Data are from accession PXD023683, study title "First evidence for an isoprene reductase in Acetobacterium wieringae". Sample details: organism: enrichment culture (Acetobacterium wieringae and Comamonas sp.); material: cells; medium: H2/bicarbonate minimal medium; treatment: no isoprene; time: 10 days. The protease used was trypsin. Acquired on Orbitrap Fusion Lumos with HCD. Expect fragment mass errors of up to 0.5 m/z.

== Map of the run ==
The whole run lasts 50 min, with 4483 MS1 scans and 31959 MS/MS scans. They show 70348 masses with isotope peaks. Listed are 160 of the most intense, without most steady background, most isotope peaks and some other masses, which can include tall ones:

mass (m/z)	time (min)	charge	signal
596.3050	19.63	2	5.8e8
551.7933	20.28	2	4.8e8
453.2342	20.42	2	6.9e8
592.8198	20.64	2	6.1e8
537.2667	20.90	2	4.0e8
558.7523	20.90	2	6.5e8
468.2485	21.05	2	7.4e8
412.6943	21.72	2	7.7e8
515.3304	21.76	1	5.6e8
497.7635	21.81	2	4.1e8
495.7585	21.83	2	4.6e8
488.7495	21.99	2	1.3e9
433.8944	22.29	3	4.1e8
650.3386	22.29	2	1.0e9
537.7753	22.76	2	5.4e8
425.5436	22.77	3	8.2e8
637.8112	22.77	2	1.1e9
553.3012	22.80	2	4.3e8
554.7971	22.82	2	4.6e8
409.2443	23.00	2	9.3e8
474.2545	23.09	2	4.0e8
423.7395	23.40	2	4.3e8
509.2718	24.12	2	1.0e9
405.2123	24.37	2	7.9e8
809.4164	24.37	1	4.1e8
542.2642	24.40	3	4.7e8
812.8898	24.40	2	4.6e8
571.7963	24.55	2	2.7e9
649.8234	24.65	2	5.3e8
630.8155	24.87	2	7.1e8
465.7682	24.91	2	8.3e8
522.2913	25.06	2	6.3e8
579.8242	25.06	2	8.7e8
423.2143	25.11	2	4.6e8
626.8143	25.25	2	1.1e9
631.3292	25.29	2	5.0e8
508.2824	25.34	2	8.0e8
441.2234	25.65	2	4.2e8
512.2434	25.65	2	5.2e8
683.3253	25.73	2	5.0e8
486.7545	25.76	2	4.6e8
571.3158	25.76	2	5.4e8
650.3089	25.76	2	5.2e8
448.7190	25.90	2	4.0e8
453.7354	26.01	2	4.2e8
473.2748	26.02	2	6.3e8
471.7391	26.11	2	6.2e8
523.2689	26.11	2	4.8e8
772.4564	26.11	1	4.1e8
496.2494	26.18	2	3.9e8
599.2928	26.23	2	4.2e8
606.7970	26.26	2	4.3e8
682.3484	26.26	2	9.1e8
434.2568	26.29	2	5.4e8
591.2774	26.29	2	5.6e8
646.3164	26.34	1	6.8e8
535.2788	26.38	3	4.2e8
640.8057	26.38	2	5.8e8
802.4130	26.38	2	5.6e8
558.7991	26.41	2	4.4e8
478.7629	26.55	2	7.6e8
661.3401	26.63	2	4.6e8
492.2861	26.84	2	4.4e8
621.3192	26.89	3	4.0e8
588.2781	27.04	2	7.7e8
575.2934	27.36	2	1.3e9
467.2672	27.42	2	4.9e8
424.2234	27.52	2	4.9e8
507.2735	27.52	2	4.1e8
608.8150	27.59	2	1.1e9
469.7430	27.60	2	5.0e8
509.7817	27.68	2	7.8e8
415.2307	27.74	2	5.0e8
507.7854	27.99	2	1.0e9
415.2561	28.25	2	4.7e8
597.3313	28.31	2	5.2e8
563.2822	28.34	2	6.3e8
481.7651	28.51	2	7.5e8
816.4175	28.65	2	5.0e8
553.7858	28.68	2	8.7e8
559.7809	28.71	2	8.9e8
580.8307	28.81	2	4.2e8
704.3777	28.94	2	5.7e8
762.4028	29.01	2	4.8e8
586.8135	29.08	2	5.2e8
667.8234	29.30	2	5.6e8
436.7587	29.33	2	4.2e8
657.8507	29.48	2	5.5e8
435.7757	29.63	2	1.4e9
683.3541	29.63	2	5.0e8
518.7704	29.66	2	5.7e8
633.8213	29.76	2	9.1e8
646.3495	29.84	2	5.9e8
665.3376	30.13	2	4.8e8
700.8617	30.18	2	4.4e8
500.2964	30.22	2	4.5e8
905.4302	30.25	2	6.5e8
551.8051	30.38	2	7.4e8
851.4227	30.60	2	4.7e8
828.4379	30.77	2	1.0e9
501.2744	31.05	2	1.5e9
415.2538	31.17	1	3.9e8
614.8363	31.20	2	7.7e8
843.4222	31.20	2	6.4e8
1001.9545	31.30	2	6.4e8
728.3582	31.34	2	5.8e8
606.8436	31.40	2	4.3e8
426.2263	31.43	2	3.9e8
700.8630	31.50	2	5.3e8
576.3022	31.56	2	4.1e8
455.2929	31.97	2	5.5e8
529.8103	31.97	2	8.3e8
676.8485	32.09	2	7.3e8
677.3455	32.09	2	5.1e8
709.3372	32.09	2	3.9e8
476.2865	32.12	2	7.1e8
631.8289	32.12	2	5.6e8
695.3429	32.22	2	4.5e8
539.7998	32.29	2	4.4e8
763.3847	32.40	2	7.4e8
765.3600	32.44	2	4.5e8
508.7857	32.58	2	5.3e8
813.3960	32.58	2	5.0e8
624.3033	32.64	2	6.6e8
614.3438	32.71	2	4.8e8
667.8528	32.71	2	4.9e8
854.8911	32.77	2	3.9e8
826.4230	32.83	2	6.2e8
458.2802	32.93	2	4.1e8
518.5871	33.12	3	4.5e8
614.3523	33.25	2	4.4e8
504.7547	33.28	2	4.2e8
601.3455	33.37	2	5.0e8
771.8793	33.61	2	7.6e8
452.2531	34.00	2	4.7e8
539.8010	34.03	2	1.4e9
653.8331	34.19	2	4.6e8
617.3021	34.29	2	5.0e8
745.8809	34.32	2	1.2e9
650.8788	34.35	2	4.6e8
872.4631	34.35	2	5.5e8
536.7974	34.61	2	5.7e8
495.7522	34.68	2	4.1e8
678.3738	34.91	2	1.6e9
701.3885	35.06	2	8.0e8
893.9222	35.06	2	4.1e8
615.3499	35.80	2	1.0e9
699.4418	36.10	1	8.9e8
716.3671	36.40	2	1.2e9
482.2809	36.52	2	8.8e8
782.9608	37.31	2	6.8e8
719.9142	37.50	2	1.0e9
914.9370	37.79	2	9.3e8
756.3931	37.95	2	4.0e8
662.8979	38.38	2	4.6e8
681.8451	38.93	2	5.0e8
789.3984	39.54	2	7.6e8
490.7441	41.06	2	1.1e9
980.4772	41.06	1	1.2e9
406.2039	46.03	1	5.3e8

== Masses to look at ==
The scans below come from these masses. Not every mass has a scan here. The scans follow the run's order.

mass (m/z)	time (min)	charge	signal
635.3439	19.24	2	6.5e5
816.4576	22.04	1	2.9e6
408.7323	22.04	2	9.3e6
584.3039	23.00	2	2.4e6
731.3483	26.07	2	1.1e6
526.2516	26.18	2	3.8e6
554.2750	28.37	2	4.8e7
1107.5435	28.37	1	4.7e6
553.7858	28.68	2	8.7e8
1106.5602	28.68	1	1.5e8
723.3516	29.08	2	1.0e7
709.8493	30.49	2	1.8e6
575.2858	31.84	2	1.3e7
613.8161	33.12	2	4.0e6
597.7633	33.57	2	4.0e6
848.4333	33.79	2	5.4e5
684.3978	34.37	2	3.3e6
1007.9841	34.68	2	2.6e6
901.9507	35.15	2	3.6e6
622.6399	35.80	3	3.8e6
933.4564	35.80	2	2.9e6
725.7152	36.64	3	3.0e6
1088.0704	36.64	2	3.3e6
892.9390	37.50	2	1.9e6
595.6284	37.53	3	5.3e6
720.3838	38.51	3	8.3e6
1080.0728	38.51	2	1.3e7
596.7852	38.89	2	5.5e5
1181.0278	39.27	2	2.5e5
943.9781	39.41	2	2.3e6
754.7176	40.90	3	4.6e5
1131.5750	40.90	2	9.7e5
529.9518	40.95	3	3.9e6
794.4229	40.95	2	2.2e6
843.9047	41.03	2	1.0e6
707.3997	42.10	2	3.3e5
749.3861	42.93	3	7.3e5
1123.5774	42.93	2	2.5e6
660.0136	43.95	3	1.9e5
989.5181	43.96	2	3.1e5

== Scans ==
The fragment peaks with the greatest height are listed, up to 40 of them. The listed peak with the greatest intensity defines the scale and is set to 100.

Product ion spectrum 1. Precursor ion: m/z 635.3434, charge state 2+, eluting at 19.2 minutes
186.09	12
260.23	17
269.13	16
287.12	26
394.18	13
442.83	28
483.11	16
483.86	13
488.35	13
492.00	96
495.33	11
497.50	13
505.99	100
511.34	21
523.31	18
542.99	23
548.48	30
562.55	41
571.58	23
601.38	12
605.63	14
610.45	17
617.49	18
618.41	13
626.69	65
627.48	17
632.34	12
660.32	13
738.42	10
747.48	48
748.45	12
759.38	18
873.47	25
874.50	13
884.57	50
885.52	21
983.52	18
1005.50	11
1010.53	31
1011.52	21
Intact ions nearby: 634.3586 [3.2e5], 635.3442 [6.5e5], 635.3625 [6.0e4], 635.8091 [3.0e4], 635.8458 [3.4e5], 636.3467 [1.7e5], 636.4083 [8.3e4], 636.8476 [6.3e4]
Assignments: no ion series assigned
Candidate sequences: unidentified

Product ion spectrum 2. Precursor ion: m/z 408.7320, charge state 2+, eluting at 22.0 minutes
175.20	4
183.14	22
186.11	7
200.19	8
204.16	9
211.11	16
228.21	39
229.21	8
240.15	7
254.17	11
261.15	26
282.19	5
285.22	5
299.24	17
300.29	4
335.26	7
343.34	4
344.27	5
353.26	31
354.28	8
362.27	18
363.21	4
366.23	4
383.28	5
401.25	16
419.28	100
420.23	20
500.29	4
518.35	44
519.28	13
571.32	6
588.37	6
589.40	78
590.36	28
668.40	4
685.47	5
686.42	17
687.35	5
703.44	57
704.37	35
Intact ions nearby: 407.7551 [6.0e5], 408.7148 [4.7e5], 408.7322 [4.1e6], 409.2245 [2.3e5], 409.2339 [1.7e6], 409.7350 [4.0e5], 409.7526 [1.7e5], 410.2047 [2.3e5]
Assignments:
204.16	y2 +GK
261.15	y3 +G
362.27	y4 +T
419.28	y5 +G
518.35	y6 +V
589.40	y7 +A
703.44	y8 +N
228.21	b2 +LN
299.24	b3 +A
186.11	y2-H2O
344.27	y4-H2O
401.25	y5-H2O
500.29	y6-H2O
571.32	y7-H2O
685.47	y8-H2O
686.42	y8-NH3
211.11	b2-NH3
282.19	b3-NH3
200.19	a2
363.21	y4 M+1
420.23	y5 M+1
519.28	y6 M+1
590.36	y7 M+1
687.35	y8-NH3 M+1
Candidate sequences: {"LNAVGTGGK": "99%"}

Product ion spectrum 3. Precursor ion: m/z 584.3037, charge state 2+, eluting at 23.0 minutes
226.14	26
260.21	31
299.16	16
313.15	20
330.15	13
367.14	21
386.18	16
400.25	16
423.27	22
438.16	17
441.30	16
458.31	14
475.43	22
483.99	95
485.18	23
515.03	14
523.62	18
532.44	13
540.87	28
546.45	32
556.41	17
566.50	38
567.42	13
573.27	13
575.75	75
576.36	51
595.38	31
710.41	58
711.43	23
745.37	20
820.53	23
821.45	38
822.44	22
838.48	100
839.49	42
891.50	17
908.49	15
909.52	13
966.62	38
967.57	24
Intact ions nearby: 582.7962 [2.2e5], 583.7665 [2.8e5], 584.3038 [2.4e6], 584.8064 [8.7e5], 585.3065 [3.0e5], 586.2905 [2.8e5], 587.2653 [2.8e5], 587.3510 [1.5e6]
Assignments:
260.21	y2 +LK
423.27	y3 +Y
595.38	y5 +TA
710.41	y6 +D
838.48	y7 +Q
966.62	y8 +K
483.99	y8^2
540.87	y9^2 +N
330.15	b3 +SNK
458.31	b4 +Q
573.27	b5 +D
745.37	b7 +TA
908.49	b8 +Y
821.45	y7-NH3
313.15	b3-NH3
441.30	b4-NH3
891.50	b8-NH3
575.75	prec-H2O^2
711.43	y6 M+1
822.44	y7-NH3 M+1
839.49	y7 M+1
967.57	y8 M+1
Candidate sequences: {"SNKQDTAYLK": "99%"}

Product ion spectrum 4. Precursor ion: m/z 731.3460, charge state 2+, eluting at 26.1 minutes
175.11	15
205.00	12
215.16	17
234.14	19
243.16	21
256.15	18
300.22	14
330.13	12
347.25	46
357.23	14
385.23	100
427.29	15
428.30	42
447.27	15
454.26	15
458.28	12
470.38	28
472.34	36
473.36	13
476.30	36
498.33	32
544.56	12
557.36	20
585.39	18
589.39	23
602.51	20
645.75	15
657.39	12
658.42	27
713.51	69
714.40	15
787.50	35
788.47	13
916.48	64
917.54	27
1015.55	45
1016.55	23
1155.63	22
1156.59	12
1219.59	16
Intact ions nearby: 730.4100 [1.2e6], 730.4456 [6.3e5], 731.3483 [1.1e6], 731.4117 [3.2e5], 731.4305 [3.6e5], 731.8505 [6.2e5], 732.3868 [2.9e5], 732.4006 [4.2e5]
Assignments:
175.11	y1 +R
428.30	y4 +PVG
557.36	y5 +E
658.42	y6 +T
787.50	y7 +E
916.48	y8 +E
1015.55	y9 +V
1219.59	y11 +GM(ox)
243.16	b2 +LE
300.22	b3 +G
447.27	b4 +M(ox)
385.23	y7-H2O^2
657.39	b6-H2O
215.16	a2 or y2-NH3
788.47	y7 M+1
917.54	y8 M+1
1016.55	y9 M+1
Candidate sequences: {"LEGM(ox)VEETEPVGR": "99%"}

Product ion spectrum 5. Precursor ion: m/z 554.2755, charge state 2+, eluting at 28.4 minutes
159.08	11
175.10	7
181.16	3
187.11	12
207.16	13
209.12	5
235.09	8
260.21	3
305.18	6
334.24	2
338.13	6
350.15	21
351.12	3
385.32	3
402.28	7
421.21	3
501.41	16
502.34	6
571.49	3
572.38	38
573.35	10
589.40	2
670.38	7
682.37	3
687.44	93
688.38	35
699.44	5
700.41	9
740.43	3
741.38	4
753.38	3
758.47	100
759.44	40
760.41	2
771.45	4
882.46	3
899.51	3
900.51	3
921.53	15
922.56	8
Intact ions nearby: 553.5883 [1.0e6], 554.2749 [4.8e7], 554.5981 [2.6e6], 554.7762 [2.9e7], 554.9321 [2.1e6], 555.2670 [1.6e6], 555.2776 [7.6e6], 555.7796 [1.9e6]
Assignments:
175.10	y1 +R
402.28	y3 +NI
501.41	y4 +V
572.38	y5 +A
687.44	y6 +N(deam)
758.47	y7 +A
921.53	y8 +Y
187.11	b2 +DA
350.15	b3 +Y
421.21	b4 +A
385.32	y3-NH3
670.38	y6-NH3
740.43	y7-H2O
741.38	y7-NH3
589.40	b6-H2O
159.08	a2
351.12	b3 M+1
502.34	y4 M+1
573.35	y5 M+1
688.38	y6 M+1
759.44	y7 M+1
922.56	y8 M+1
Candidate sequences: {"DAYAN(deam)AVNIR": "95%"}

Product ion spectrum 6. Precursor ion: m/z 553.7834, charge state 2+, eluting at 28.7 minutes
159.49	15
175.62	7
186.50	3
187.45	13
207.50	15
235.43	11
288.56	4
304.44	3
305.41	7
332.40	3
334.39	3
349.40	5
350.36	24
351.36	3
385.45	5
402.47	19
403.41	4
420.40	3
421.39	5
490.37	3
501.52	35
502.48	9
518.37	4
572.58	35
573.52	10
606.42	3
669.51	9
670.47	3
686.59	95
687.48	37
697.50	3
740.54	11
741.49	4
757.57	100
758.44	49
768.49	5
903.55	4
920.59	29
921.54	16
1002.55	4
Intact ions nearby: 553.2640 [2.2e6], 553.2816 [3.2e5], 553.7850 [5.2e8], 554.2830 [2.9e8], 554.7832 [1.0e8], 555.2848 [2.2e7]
Against scan 5, this peptide measures about 0.98 Da lighter. Recurring here: scan 5's b2, b3, b4, y3, y4 and y5.
Assignments:
288.56	y2 +IR
402.47	y3 +N
501.52	y4 +V
572.58	y5 +A
686.59	y6 +N
757.57	y7 +A
920.59	y8 +Y
187.45	b2 +DA
350.36	b3 +Y
421.39	b4 +A
606.42	b6 +NA
385.45	y3-NH3
669.51	y6-NH3
740.54	y7-NH3
332.40	b3-H2O
518.37	b5-NH3
351.36	b3 M+1
502.48	y4 M+1
573.52	y5 M+1
670.47	y6-NH3 M+1
687.48	y6 M+1
741.49	y7-NH3 M+1
758.44	y7 M+1
921.54	y8 M+1
Candidate sequences: {"DAYANAVNIR": "99%"}

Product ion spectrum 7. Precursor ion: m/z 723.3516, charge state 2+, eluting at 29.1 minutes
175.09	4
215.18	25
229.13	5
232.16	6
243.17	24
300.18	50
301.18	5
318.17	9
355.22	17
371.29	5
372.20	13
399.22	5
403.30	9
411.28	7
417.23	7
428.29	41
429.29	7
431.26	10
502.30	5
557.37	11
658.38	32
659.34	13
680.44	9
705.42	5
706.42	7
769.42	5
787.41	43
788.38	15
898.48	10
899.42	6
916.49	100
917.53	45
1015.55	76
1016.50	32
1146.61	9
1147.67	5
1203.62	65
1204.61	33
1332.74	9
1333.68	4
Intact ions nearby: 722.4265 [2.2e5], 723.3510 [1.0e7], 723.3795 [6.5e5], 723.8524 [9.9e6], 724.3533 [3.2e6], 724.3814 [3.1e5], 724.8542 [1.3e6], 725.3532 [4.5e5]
Compared with scan 4, this peptide measures about 15.99 Da lighter. Shared peaks include scan 4's b3, y1, y4, y5, y6, y7, y8 and y9. Moved by the same mass: that scan's b4 to 431.26, y11 to 1203.62.
Assignments:
175.09	y1 +R
232.16	y2 +G
428.29	y4 +PV
557.37	y5 +E
658.38	y6 +T
787.41	y7 +E
916.49	y8 +E
1015.55	y9 +V
1146.61	y10 +M
1203.62	y11 +G
1332.74	y12 +E
243.17	b2 +LE
300.18	b3 +G
431.26	b4 +M
411.28	y4-NH3
769.42	y7-H2O
898.48	y8-H2O
403.30	a4
502.30	a5
215.18	a2 or y2-NH3
429.29	y4 M+1
917.53	y8 M+1
1016.50	y9 M+1
1147.67	y10 M+1
1204.61	y11 M+1
1333.68	y12 M+1
Candidate sequences: {"LEGMVEETEPVGR": "99%"}

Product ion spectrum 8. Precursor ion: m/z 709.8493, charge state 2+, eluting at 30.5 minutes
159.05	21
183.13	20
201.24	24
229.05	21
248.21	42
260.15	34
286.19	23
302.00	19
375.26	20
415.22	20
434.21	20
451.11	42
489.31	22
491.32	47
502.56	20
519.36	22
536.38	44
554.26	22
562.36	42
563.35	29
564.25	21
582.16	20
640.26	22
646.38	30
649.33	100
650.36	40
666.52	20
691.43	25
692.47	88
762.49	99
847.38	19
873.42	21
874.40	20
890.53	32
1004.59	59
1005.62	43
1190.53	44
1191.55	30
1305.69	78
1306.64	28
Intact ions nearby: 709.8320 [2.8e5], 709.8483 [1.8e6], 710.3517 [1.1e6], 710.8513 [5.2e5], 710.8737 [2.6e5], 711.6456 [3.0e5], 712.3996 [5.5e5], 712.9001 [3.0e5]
Assignments:
248.21	y2 +TK
434.21	y3 +W
491.32	y4 +G
562.36	y5 +A
649.33	y6 +S
762.49	y7 +L
890.53	y8 +Q
1004.59	y9 +N
1190.53	y11 +GE
1305.69	y12 +D
229.05	b2 +ID
286.19	b3 +G
415.22	b4 +E
873.42	y8-NH3
640.26	b6-NH3
201.24	a2
159.05	imm(W)
650.36	y6 M+1
1005.62	y9 M+1
1191.55	y11 M+1
1306.64	y12 M+1
Candidate sequences: {"IDGENQLSAGWTK": "99%"}

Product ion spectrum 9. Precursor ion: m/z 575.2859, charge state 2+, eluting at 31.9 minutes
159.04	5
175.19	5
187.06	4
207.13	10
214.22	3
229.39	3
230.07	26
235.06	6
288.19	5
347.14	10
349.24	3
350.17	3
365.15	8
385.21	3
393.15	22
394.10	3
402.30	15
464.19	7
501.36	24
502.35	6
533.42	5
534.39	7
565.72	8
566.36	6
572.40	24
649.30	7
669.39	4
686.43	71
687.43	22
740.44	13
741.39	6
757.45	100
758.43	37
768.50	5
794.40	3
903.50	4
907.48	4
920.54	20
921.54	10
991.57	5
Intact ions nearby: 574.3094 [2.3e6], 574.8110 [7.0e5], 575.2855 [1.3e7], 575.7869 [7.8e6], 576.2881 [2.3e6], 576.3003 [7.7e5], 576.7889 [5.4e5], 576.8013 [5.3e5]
Relative to scan 6, this peptide measures about 43.00 Da heavier. Shared peaks include that scan's y2, y3, y4, y5, y6, y7 and y8. Moved by the same mass: scan 6's b2 to 230.07, b3 to 393.15, b4 to 464.19, b6 to 649.30.
Assignments:
175.19	y1 +R
288.19	y2 +I
402.30	y3 +N
501.36	y4 +V
572.40	y5 +A
686.43	y6 +N
757.45	y7 +A
920.54	y8 +Y
991.57	y9 +A
159.04	b1 +(carb)-D
230.07	b2 +A
393.15	b3 +Y
464.19	b4 +A
649.30	b6 +NA
385.21	y3-NH3
669.39	y6-NH3
740.44	y7-NH3
903.50	y8-NH3
365.15	a3
566.36	prec-H2O^2
394.10	b3 M+1
502.35	y4 M+1
687.43	y6 M+1
741.39	y7-NH3 M+1
758.43	y7 M+1
921.54	y8 M+1
Candidate sequences: {"(carb)-DAYANAVNIR": "85%", "anything else": "15%"}

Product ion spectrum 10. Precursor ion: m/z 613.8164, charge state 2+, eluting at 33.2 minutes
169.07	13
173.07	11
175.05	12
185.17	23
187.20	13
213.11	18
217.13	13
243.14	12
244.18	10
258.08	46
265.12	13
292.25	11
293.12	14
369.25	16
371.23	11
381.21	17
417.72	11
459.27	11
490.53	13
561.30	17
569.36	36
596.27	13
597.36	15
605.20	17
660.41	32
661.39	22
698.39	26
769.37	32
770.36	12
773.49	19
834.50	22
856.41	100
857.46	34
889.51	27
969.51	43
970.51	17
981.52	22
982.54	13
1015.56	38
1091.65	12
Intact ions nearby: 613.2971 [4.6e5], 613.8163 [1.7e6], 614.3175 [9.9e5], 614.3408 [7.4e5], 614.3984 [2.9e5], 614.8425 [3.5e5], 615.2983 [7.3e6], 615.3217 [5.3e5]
Assignments:
381.21	y3 +FSK
597.36	y5 +TD
698.39	y6 +T
769.37	y7 +A
856.41	y8 +S
969.51	y9 +L
258.08	b3 +SGL
371.23	b4 +L
217.13	y2-NH3
770.36	y7 M+1
857.46	y8 M+1
970.51	y9 M+1
Candidate sequences: {"SGLLSATTDFSK": "99%"}

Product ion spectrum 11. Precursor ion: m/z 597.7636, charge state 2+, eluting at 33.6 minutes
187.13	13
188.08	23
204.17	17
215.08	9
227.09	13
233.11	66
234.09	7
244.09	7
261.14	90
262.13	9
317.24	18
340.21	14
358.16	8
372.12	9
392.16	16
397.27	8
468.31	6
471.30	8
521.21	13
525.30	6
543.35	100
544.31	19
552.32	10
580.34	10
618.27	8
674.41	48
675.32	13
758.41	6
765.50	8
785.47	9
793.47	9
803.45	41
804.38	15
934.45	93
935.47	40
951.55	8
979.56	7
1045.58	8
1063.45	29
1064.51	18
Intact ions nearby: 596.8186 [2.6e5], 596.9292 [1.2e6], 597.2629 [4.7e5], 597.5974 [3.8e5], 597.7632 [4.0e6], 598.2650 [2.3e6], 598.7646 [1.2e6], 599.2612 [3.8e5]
Assignments:
204.17	y2 +GK
317.24	y3 +I
543.35	y5 +PE
674.41	y6 +M
803.45	y7 +E
934.45	y8 +M
1063.45	y9 +E
261.14	b2 +ME
392.16	b3 +M
521.21	b4 +E
187.13	y2-NH3
525.30	y5-H2O
785.47	y7-H2O
1045.58	y9-H2O
244.09	b2-NH3
233.11	a2
544.31	y5 M+1
675.32	y6 M+1
804.38	y7 M+1
935.47	y8 M+1
1064.51	y9 M+1
Candidate sequences: {"MEMEMPEIGK": "99%"}

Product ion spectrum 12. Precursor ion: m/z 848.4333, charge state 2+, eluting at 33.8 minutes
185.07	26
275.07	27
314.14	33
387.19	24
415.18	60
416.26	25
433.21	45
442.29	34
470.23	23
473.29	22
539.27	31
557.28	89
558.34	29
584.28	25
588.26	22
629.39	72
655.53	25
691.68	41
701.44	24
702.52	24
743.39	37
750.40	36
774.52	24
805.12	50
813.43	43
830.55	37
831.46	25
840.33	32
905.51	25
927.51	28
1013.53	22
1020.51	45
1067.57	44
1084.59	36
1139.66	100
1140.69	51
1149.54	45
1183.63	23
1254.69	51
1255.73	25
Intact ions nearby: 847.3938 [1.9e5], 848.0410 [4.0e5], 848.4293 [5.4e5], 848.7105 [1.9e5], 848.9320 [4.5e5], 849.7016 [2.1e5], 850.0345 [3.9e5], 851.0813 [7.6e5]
Assignments:
629.39	y6
743.39	y7 +N
927.51	y9 +AL
1139.66	y11 +PD
1254.69	y12 +D
805.12	y15^2 +PEK
185.07	b2 +SP
314.14	b3 +E
442.29	b4 +K
557.28	b5 +D
840.33	b8 +PDA
1067.57	b10 +LN
539.27	b5-H2O
558.34	b5 M+1
1140.69	y11 M+1
1255.73	y12 M+1
Candidate sequences: {"SPEKDPDALNPTNLGK": "99%"}

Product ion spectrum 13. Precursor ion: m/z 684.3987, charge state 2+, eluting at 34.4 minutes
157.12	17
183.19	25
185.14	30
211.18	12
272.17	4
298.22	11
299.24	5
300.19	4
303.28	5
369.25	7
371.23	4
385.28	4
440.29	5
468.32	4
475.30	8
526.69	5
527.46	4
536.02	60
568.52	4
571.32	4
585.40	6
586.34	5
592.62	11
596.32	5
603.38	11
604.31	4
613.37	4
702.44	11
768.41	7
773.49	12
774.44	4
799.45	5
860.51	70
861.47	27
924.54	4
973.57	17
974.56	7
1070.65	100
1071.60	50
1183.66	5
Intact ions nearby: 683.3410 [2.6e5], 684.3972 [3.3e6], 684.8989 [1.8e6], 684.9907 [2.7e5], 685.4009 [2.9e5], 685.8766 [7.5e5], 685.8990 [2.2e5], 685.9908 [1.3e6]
Assignments:
303.28	y3 +GVK
475.30	y5 +GD
603.38	y6 +Q
702.44	y7 +V
773.49	y8 +A
860.51	y9 +S
973.57	y10 +I
1070.65	y11 +P
536.02	y11^2
1183.66	y12 +I
592.62	y12^2
185.14	b2 +AI
298.22	b3 +I
585.40	y6-H2O
157.12	a2
604.31	y6 M+1
774.44	y8 M+1
861.47	y9 M+1
974.56	y10 M+1
1071.60	y11 M+1
Candidate sequences: {"AIIPISAVQGDGVK": "99%"}

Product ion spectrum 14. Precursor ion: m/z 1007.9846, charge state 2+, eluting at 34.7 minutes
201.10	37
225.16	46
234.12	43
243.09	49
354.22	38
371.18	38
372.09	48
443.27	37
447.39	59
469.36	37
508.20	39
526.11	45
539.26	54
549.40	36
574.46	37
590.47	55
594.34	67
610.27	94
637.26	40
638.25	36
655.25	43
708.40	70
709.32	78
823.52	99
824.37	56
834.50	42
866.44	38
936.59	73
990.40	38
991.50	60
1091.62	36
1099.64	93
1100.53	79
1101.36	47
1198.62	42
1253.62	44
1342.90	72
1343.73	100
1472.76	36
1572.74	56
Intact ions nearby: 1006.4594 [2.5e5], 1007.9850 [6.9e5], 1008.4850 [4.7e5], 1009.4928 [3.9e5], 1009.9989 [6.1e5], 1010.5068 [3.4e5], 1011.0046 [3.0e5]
Assignments:
234.12	y2 +SK
447.39	y4 +NV
594.34	y5 +F
709.32	y6 +N(deam)
823.52	y7 +N
936.59	y8 +I
1099.64	y9 +Y
1198.62	y10 +V
1342.90	y12 +GS
1572.74	y14 +TE
243.09	b2 +EI
372.09	b3 +E
443.27	b4 +A
225.16	b2-H2O
354.22	b3-H2O
655.25	b6-H2O
824.37	y7 M+1
1100.53	y9 M+1
Candidate sequences: {"EIEATEGSVYINN(deam)FNVSK": "85%", "EIEATEGSVYIN(deam)NFNVSK": "10%"}
The fragments leave the site open.

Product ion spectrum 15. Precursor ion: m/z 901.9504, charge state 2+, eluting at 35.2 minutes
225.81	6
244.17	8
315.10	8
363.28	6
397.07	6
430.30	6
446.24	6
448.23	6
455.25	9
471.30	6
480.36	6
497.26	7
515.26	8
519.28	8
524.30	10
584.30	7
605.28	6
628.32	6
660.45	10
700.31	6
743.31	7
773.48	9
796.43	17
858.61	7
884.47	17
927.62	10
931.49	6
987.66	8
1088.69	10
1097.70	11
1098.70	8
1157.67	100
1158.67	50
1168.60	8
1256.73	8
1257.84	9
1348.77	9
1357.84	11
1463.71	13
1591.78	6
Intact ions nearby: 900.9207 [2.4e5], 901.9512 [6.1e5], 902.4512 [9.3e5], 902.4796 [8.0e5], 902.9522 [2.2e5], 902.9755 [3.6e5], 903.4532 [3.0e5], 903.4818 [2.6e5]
Assignments:
773.48	y7
931.49	y9 +GT
1157.67	y11 +PE
1256.73	y12 +V
315.10	b3 +GQE
743.31	b7
628.32	b6-H2O
519.28	a5
1357.84	y13 or b13
1158.67	y11 M+1
Candidate sequences: {"GQEMTVPEGTTILEAAR": "99%"}

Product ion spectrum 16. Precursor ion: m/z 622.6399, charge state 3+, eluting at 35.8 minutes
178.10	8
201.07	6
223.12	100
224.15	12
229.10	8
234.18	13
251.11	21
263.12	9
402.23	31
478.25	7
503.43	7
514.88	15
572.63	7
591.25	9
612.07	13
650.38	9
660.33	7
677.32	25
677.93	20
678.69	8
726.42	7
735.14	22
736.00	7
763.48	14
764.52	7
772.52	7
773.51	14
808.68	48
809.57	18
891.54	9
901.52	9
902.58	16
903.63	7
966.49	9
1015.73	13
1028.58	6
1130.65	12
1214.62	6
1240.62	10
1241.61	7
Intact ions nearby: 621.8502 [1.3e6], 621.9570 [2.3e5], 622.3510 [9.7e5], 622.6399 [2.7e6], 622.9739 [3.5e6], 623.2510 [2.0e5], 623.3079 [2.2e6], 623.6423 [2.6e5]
Assignments:
234.18	y2 +SK
402.23	y4 +PA
503.43	y5 +T
650.38	y6 +F
763.48	y7 +I
891.54	y8 +Q
1028.58	y9 +H
514.88	y9^2
572.63	y10^2 +D
1240.62	y11 +P
677.32	y12^2 +L
735.14	y13^2 +D
808.68	y14^2 +F
251.11	b2 +SY
612.07	y11-H2O^2
772.52	b13-H2O^2
223.12	a2
764.52	y7 M+1
1241.61	y11 M+1
Candidate sequences: {"SYFDLPDHQIFTPASK": "99%"}

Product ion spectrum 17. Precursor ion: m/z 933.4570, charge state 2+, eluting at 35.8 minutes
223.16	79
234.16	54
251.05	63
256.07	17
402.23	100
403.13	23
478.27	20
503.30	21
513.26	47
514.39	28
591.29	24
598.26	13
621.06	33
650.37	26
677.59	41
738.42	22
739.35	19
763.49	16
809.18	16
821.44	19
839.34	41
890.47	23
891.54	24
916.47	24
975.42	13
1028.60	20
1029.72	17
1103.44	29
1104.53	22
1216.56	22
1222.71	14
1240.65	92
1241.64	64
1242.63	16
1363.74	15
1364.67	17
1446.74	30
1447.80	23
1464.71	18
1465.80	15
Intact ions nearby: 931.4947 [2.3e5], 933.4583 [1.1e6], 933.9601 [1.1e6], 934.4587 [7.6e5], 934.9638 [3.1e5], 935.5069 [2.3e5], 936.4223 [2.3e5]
The same neutral mass as scan 16, in a different charge state and at about the same time. Recurring here: scan 16's y4, y5, y6, y7, y8, y9, y11 and y12^2.
Assignments:
234.16	y2 +SK
402.23	y4 +PA
503.30	y5 +T
650.37	y6 +F
763.49	y7 +I
891.54	y8 +Q
1028.60	y9 +H
1240.65	y11 +PD
621.06	y11^2
677.59	y12^2 +L
251.05	b2 +SY
513.26	b4 +FD
975.42	b8
1103.44	b9 +Q
1216.56	b10 +I
1363.74	b11 +F
1464.71	b12 +T
1222.71	y11-H2O
1446.74	b12-H2O
223.16	a2
598.26	a5
403.13	y4 M+1
1104.53	b9 M+1
1241.64	y11 M+1
1447.80	b12-H2O M+1
1465.80	b12 M+1
Candidate sequences: {"SYFDLPDHQIFTPASK": "99%"}

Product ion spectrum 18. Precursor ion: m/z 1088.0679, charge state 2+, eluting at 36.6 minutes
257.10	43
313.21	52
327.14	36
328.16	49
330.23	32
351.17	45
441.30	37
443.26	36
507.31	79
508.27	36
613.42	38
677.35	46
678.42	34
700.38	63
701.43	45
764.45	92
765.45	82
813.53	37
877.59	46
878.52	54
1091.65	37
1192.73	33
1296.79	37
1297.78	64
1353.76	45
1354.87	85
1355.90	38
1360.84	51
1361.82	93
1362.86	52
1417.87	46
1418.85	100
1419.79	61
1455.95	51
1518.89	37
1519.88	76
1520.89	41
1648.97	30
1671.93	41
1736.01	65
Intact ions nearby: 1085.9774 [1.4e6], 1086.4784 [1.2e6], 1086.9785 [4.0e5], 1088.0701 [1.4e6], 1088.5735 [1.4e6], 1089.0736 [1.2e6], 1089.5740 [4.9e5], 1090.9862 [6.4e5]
Assignments:
351.17	y3 +GM(ox)K
507.31	y5 +GV
677.35	y7 +GL
764.45	y8 +S
877.59	y9 +I
1091.65	y11 +TI
1192.73	y12 +T
1360.84	y14 +PA
1417.87	y15 +G
1518.89	y16 +T
313.21	b3 +IAQ
441.30	b4 +Q
508.27	y5 M+1
Candidate sequences: {"IAQQSETGPATTIISGLGVGM(ox)K": "99%"}

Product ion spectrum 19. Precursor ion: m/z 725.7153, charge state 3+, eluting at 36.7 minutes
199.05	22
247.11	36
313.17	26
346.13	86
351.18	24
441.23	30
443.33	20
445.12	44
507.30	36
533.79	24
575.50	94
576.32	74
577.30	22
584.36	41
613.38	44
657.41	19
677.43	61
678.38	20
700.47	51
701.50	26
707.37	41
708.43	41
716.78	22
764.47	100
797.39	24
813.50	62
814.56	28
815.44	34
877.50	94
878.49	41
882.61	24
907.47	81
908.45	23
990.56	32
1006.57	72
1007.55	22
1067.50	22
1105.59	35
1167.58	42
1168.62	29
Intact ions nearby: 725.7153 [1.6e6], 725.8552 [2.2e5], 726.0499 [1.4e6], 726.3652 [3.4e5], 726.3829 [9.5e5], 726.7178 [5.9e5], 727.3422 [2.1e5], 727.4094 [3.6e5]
Same neutral mass as scan 18, in a different charge state and at about the same time. The peaks in common include that scan's b3, b4, y3, y5, y7, y8 and y9.
Assignments:
351.18	y3 +GM(ox)K
507.30	y5 +GV
677.43	y7 +GL
764.47	y8 +S
877.50	y9 +I
990.56	y10 +I
313.17	b3 +IAQ
441.23	b4 +Q
657.41	b6 +SE
815.44	b8 +TG
797.39	b8-H2O
1067.50	b11-NH3
533.79	b11-H2O^2
584.36	b12-H2O^2
678.38	y7 M+1
878.49	y9 M+1
Candidate sequences: {"IAQQSETGPATTIISGLGVGM(ox)K": "90%"}

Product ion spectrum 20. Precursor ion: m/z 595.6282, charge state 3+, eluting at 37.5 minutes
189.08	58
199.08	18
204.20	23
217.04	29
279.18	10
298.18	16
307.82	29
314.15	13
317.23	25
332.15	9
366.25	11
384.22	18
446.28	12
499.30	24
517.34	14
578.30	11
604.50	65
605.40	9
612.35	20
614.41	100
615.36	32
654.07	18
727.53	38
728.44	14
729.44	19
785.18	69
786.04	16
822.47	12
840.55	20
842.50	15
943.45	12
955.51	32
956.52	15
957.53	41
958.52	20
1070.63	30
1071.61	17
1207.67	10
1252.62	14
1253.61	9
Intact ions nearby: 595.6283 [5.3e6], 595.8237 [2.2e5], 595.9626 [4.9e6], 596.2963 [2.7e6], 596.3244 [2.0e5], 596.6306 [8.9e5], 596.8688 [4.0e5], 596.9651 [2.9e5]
Assignments:
204.20	y2 +GK
317.23	y3 +I
446.28	y4 +E
517.34	y5 +A
614.41	y6 +P
307.82	y6^2
729.44	y7 +D
842.50	y8 +I
957.53	y9 +D
1070.63	y10 +I
1207.67	y11 +H
604.50	y11^2
654.07	y12^2 +V
727.53	y13^2 +F
785.18	y14^2 +D
217.04	b2 +DT
332.15	b3 +D
578.30	b5 +FV
943.45	b8 +HID
499.30	y5-H2O
199.08	b2-H2O
314.15	b3-H2O
189.08	a2
615.36	y6 M+1
958.52	y9 M+1
1071.61	y10 M+1
Candidate sequences: {"DTDFVHIDIDPAEIGK": "99%"}

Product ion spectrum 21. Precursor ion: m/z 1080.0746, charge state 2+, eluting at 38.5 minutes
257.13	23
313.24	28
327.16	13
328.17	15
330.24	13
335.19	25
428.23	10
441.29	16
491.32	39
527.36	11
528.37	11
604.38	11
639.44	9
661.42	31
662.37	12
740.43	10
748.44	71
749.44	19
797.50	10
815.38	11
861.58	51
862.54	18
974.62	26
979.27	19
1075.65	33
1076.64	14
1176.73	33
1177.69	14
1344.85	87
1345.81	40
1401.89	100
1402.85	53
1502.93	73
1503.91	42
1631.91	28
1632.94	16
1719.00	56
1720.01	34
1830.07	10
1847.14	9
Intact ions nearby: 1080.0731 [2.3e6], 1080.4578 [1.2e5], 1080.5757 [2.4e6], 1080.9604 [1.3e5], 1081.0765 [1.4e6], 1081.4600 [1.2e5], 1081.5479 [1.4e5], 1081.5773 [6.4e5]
Relative to scan 18, the neutral mass is about 15.99 Da lighter. Recurring here: that scan's b3 and b4. Moved by the same mass: that scan's y3 to 335.19, y5 to 491.32, y7 to 661.42, y8 to 748.44, y9 to 861.58.
Assignments:
335.19	y3 +GMK
491.32	y5 +GV
604.38	y6 +L
661.42	y7 +G
748.44	y8 +S
861.58	y9 +I
974.62	y10 +I
1075.65	y11 +T
1176.73	y12 +T
1344.85	y14 +PA
1401.89	y15 +G
1502.93	y16 +T
1631.91	y17 +E
1719.00	y18 +S
1847.14	y19 +Q
313.24	b3 +IAQ
441.29	b4 +Q
528.37	b5 +S
815.38	b8 +ETG
1830.07	y19-NH3
979.27	y20-H2O^2
639.44	b6-H2O
740.43	b7-H2O
797.50	b8-H2O
662.37	y7 M+1
749.44	y8 M+1
862.54	y9 M+1
1076.64	y11 M+1
1177.69	y12 M+1
1345.81	y14 M+1
1402.85	y15 M+1
1503.91	y16 M+1
1632.94	y17 M+1
1720.01	y18 M+1
Candidate sequences: {"IAQQSETGPATTIISGLGVGMK": "99%"}

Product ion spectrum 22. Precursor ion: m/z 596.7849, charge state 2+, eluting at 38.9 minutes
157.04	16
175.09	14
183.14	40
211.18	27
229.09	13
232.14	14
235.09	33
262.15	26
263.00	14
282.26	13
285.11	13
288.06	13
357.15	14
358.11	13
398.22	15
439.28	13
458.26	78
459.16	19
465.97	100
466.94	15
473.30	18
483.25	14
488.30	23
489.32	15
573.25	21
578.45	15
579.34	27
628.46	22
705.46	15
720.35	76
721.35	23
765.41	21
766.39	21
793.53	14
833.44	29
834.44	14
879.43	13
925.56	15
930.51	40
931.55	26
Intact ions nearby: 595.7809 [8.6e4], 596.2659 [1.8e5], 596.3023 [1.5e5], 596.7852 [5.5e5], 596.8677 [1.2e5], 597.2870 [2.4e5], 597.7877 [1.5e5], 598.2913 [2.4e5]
Assignments:
175.09	y1 +R
232.14	y2 +G
458.26	y4 +PE
573.25	y5 +D
720.35	y6 +F
833.44	y7 +L
930.51	y8 +P
465.97	y8^2
473.30	b4
157.04	y1-H2O
235.09	a2
459.16	y4 M+1
721.35	y6 M+1
834.44	y7 M+1
931.55	y8 M+1
Candidate sequences: {"DFPLFDPEGR": "98%"}

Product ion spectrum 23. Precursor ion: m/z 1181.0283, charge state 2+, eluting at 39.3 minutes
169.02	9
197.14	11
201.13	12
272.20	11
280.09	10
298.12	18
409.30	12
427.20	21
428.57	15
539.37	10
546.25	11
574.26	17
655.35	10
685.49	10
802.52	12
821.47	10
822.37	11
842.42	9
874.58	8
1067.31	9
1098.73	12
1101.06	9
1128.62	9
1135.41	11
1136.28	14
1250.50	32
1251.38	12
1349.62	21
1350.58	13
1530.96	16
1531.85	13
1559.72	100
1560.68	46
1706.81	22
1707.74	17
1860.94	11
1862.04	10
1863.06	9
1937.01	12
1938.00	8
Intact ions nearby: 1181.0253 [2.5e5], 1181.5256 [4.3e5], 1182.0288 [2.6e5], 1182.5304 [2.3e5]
Assignments: no ion series assigned
Candidate sequences: none found

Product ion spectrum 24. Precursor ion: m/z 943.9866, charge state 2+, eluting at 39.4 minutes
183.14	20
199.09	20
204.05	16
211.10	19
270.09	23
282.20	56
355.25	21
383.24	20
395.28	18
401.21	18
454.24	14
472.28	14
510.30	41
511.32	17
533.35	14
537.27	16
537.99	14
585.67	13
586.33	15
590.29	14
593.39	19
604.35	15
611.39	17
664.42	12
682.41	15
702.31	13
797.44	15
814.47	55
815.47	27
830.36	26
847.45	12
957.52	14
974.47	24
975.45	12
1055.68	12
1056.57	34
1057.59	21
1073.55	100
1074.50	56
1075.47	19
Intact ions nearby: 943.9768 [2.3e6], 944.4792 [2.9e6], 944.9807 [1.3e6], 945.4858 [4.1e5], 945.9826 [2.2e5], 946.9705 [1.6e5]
Assignments:
204.05	y2 +AN
533.35	y5 +LDT
604.35	y6 +A
814.47	y8 +PI
355.25	b3 +ILQ
974.47	b8
1073.55	b9 +V
586.33	y6-H2O
797.44	y8-NH3
957.52	b8-NH3
1056.57	b9-NH3
199.09	a2
815.47	y8 M+1
975.45	b8 M+1
1057.59	b9-NH3 M+1
1074.50	b9 M+1
Candidate sequences: {"ILQENFDNVPIALDTAN": "45%", "LLQENFDNVPIALDTAN": "45%"}
Mass alone cannot separate the I and L versions.

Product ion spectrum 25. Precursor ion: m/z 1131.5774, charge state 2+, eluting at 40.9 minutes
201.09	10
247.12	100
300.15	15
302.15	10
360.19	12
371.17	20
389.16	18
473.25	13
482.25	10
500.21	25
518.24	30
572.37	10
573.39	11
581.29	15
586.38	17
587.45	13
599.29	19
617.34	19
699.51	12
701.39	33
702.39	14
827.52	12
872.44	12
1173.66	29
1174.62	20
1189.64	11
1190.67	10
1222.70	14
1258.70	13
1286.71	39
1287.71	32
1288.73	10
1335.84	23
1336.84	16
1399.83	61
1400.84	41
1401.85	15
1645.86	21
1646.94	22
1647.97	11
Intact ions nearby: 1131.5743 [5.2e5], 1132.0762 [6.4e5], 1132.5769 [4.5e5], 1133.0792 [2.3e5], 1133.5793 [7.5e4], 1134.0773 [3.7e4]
Assignments:
247.12	y2 +PM
360.19	y3 +I
473.25	y4 +I
572.37	y5 +V
1174.62	y10
1645.86	y15
389.16	b4
518.24	b5 +E
617.34	b6 +V
827.52	b8 +PL
1189.64	b12
701.39	y6-H2O
300.15	b3-H2O
371.17	b4-H2O
500.21	b5-H2O
599.29	b6-H2O
702.39	y6-H2O M+1
1190.67	b12 M+1
1646.94	y15 M+1
Candidate sequences: {"ESTAEVPLGFGTKPEM(ox)VIIPM": "98%"}

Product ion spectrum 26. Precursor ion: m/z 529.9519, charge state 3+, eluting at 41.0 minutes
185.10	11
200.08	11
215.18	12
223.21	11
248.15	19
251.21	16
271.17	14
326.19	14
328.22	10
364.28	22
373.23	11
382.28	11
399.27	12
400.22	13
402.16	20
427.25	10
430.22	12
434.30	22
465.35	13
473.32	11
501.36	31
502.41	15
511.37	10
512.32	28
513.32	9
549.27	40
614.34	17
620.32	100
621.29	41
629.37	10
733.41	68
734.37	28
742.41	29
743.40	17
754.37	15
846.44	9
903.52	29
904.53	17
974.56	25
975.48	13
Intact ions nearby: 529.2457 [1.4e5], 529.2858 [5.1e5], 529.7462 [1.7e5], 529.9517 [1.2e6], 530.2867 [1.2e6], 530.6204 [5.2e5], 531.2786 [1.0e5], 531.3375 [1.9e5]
Assignments:
248.15	y2 +TK
434.30	y4 +GE
549.27	y5 +D
620.32	y6 +A
733.41	y7 +I
846.44	y8 +L
903.52	y9 +G
974.56	y10 +A
200.08	b3 +AGA
271.17	b4 +A
402.16	b5 +M
501.36	b6 +V
614.34	b7 +I
742.41	b9 +AG
511.37	b12-H2O^2
473.32	a6
621.29	y6 M+1
734.37	y7 M+1
743.40	b9 M+1
904.53	y9 M+1
975.48	y10 M+1
Candidate sequences: {"AGAAMVIAGLIADGETK": "99%"}

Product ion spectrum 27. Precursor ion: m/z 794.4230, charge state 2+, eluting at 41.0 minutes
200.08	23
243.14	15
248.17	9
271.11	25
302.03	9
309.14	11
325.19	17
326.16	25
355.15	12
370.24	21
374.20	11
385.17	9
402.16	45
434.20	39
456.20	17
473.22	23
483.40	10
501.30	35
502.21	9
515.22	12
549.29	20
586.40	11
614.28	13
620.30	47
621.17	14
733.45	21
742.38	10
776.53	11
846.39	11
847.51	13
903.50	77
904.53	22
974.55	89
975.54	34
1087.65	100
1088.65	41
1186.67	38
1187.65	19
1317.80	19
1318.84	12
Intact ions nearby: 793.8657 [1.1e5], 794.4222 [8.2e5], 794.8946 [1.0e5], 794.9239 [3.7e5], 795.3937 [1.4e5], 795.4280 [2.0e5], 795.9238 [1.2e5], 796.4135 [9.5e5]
The same neutral mass as scan 26, at another charge and at about the same time. Recurring here: scan 26's y2, y4, y5, y6, y7, y8, y9 and y10.
Assignments:
248.17	y2 +TK
434.20	y4 +GE
549.29	y5 +D
620.30	y6 +A
733.45	y7 +I
846.39	y8 +L
903.50	y9 +G
974.55	y10 +A
1087.65	y11 +I
1186.67	y12 +V
1317.80	y13 +M
200.08	b3 +AGA
271.11	b4 +A
402.16	b5 +M
501.30	b6 +V
614.28	b7 +I
742.38	b9 +AG
385.17	b5-NH3
483.40	b6-H2O
243.14	a4
374.20	a5
473.22	a6
586.40	a7
502.21	b6 M+1
621.17	y6 M+1
904.53	y9 M+1
975.54	y10 M+1
1088.65	y11 M+1
1187.65	y12 M+1
1318.84	y13 M+1
Candidate sequences: {"AGAAMVIAGLIADGETK": "99%"}

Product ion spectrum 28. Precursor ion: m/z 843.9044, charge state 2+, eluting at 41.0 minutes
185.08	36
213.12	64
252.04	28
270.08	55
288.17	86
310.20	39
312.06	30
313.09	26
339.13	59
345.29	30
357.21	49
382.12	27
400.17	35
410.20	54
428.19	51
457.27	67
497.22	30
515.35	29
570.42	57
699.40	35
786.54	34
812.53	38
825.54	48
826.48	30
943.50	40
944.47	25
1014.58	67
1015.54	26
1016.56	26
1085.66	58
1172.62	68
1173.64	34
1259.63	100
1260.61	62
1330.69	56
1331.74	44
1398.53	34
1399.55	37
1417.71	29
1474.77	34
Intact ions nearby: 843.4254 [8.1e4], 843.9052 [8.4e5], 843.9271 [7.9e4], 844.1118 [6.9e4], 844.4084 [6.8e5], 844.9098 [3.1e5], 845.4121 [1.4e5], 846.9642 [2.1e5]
Assignments:
310.20	y2 +YK
457.27	y3 +F
570.42	y4 +I
699.40	y5 +E
812.53	y6 +L
943.50	y7 +M
1014.58	y8 +A
1085.66	y9 +A
1172.62	y10 +S
1259.63	y11 +S
1330.69	y12 +A
1417.71	y13 +S
1474.77	y14 +G
786.54	y15^2 +P
213.12	b2 +DP
270.08	b3 +G
357.21	b4 +S
428.19	b5 +A
515.35	b6 +S
252.04	b3-H2O
339.13	b4-H2O
410.20	b5-H2O
497.22	b6-H2O
185.08	a2
400.17	a5
944.47	y7 M+1
1015.54	y8 M+1
1173.64	y10 M+1
1260.61	y11 M+1
1331.74	y12 M+1
Candidate sequences: {"DPGSASSAAMLEIFYK": "99%"}

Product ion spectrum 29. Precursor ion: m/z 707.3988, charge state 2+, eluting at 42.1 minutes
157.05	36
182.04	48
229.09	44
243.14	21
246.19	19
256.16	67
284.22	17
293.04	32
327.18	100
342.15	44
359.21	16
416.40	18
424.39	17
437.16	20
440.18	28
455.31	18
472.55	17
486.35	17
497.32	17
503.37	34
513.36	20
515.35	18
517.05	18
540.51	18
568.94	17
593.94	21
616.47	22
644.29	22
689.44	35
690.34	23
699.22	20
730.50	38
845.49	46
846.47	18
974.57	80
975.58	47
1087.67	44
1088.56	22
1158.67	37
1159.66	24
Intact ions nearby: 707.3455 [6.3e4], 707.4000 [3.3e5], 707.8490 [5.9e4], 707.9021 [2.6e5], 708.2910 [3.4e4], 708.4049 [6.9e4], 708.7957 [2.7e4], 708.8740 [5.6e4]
Assignments:
246.19	y2 +VK
359.21	y3 +I
416.40	y4 +G
503.37	y5 +S
730.50	y8 +GAV
845.49	y9 +D
974.57	y10 +E
1087.67	y11 +I
1158.67	y12 +A
157.05	b1 +(carb)-I
256.16	b2 +V
327.18	b3 +A
440.18	b4 +I
486.35	y5-NH3
699.22	prec-NH3^2
846.47	y9 M+1
975.58	y10 M+1
1088.56	y11 M+1
1159.66	y12 M+1
Candidate sequences: {"(carb)-IVAIEDGAVSGIVK": "90%"}

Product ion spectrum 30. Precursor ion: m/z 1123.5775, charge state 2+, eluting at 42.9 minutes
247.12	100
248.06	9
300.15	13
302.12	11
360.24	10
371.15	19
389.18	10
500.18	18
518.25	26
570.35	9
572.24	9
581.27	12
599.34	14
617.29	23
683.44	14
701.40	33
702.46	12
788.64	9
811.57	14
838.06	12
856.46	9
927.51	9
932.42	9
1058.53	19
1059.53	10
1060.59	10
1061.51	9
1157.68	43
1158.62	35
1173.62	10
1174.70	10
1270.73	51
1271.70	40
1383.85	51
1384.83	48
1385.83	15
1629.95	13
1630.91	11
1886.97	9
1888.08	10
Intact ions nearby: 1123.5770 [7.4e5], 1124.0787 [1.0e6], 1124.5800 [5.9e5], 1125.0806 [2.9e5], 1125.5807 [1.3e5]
Against scan 25, this peptide measures about 16.00 Da lighter. Shared peaks include that scan's b4, b5, b6, y2, y3 and y5. Moved by the same mass: that scan's y10 to 1158.62, y15 to 1629.95.
Assignments:
247.12	y2 +PM
360.24	y3 +I
572.24	y5 +VI
1158.62	y10
1629.95	y15
389.18	b4
518.25	b5 +E
617.29	b6 +V
838.06	b16^2
1886.97	b18 +VI
701.40	y13-H2O^2
300.15	b3-H2O
371.15	b4-H2O
500.18	b5-H2O
856.46	a9
599.34	b6-H2O or y11-H2O^2
1630.91	y15 M+1
1888.08	b18 M+1
Candidate sequences: {"ESTAEVPLGFGTKPEMVIIPM": "90%"}

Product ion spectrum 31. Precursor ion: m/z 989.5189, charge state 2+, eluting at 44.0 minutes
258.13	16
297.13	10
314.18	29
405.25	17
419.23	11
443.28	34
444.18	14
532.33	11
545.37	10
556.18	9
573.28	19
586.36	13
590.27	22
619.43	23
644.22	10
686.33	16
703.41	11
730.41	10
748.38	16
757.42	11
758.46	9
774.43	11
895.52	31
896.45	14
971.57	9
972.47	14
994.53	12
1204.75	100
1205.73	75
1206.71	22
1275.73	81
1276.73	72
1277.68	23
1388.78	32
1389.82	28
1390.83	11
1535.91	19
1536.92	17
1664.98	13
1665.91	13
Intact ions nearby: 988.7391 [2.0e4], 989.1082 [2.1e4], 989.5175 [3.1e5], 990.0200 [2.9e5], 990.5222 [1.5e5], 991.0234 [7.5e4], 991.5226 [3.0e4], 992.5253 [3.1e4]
Assignments:
419.23	y4
532.33	y5 +L
619.43	y6 +S
748.38	y7 +E
895.52	y8 +F
994.53	y9 +V
1204.75	y11 +PL
1275.73	y12 +A
1388.78	y13 +I
1535.91	y14 +F
1664.98	y15 +E
314.18	b3 +NAQ
443.28	b4 +E
590.27	b5 +F
703.41	b6 +I
774.43	b7 +A
730.41	y7-H2O
545.37	y10-H2O^2
297.13	b3-NH3
573.28	b5-NH3
686.33	b6-NH3
757.42	b7-NH3
444.18	b4 M+1
896.45	y8 M+1
1205.73	y11 M+1
1276.73	y12 M+1
1389.82	y13 M+1
1536.92	y14 M+1
1665.91	y15 M+1
Candidate sequences: {"NAQEFIAPLVFESLTGNK": "99%"}

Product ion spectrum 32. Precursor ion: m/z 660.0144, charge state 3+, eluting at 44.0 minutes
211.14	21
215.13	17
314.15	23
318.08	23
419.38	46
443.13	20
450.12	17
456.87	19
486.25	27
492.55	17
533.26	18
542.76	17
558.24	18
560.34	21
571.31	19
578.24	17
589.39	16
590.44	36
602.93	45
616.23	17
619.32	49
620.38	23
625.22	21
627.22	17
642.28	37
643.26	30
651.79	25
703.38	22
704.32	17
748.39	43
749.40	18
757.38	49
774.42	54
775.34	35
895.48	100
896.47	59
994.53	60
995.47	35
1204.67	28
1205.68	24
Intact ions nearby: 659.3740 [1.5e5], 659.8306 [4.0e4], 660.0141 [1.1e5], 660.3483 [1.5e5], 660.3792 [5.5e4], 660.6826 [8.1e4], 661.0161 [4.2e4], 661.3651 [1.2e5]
Same neutral mass as scan 31, in a different charge state and at about the same time. The peaks in common include scan 31's b6, b7, y4, y6, y7, y8, y9 and y11.
Assignments:
318.08	y3 +GNK
419.38	y4 +T
619.32	y6 +SL
748.39	y7 +E
895.48	y8 +F
994.53	y9 +V
1204.67	y11 +PL
602.93	y11^2
314.15	b3 +NAQ
443.13	b4 +E
703.38	b6 +FI
774.42	b7 +A
542.76	b10^2 +PLV
616.23	b11^2 +F
757.38	b7-NH3
533.26	b10-H2O^2
620.38	y6 M+1
749.40	y7 M+1
775.34	b7 M+1
896.47	y8 M+1
995.47	y9 M+1
1205.68	y11 M+1
Candidate sequences: {"NAQEFIAPLVFESLTGNK": "99%"}

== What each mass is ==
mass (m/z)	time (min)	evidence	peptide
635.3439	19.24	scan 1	unknown
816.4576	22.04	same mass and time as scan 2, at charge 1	LNAVGTGGK
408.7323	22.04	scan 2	LNAVGTGGK
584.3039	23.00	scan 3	SNKQDTAYLK
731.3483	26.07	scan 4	LEGM(ox)VEETEPVGR
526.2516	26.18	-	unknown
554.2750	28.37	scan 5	DAYAN(deam)AVNIR
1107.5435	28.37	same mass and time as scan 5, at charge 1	DAYAN(deam)AVNIR
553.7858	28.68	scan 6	DAYANAVNIR
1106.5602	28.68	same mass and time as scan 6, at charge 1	DAYANAVNIR
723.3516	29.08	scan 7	LEGMVEETEPVGR
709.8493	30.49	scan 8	IDGENQLSAGWTK
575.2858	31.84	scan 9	(carb)-DAYANAVNIR
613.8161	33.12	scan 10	SGLLSATTDFSK
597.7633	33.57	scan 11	MEMEMPEIGK
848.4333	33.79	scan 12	SPEKDPDALNPTNLGK
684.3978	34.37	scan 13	AIIPISAVQGDGVK
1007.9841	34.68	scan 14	EIEATEGSVYINN(deam)FNVSK (site uncertain)
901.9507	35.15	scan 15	GQEMTVPEGTTILEAAR
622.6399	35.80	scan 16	SYFDLPDHQIFTPASK
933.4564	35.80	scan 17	SYFDLPDHQIFTPASK
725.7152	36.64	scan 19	IAQQSETGPATTIISGLGVGM(ox)K
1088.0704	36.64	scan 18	IAQQSETGPATTIISGLGVGM(ox)K
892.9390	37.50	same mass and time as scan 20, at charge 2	DTDFVHIDIDPAEIGK
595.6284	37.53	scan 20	DTDFVHIDIDPAEIGK
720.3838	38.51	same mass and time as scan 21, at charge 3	IAQQSETGPATTIISGLGVGMK
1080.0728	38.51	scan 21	IAQQSETGPATTIISGLGVGMK
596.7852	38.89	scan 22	DFPLFDPEGR
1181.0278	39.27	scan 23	unknown
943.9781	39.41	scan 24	ILQENFDNVPIALDTAN (I or L uncertain)
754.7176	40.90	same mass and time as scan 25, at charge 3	ESTAEVPLGFGTKPEM(ox)VIIPM
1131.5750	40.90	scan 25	ESTAEVPLGFGTKPEM(ox)VIIPM
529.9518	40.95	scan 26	AGAAMVIAGLIADGETK
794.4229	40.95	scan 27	AGAAMVIAGLIADGETK
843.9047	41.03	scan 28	DPGSASSAAMLEIFYK
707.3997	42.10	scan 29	(carb)-IVAIEDGAVSGIVK
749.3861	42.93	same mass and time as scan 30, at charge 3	ESTAEVPLGFGTKPEMVIIPM
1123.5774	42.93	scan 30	ESTAEVPLGFGTKPEMVIIPM
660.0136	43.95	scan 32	NAQEFIAPLVFESLTGNK
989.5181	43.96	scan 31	NAQEFIAPLVFESLTGNK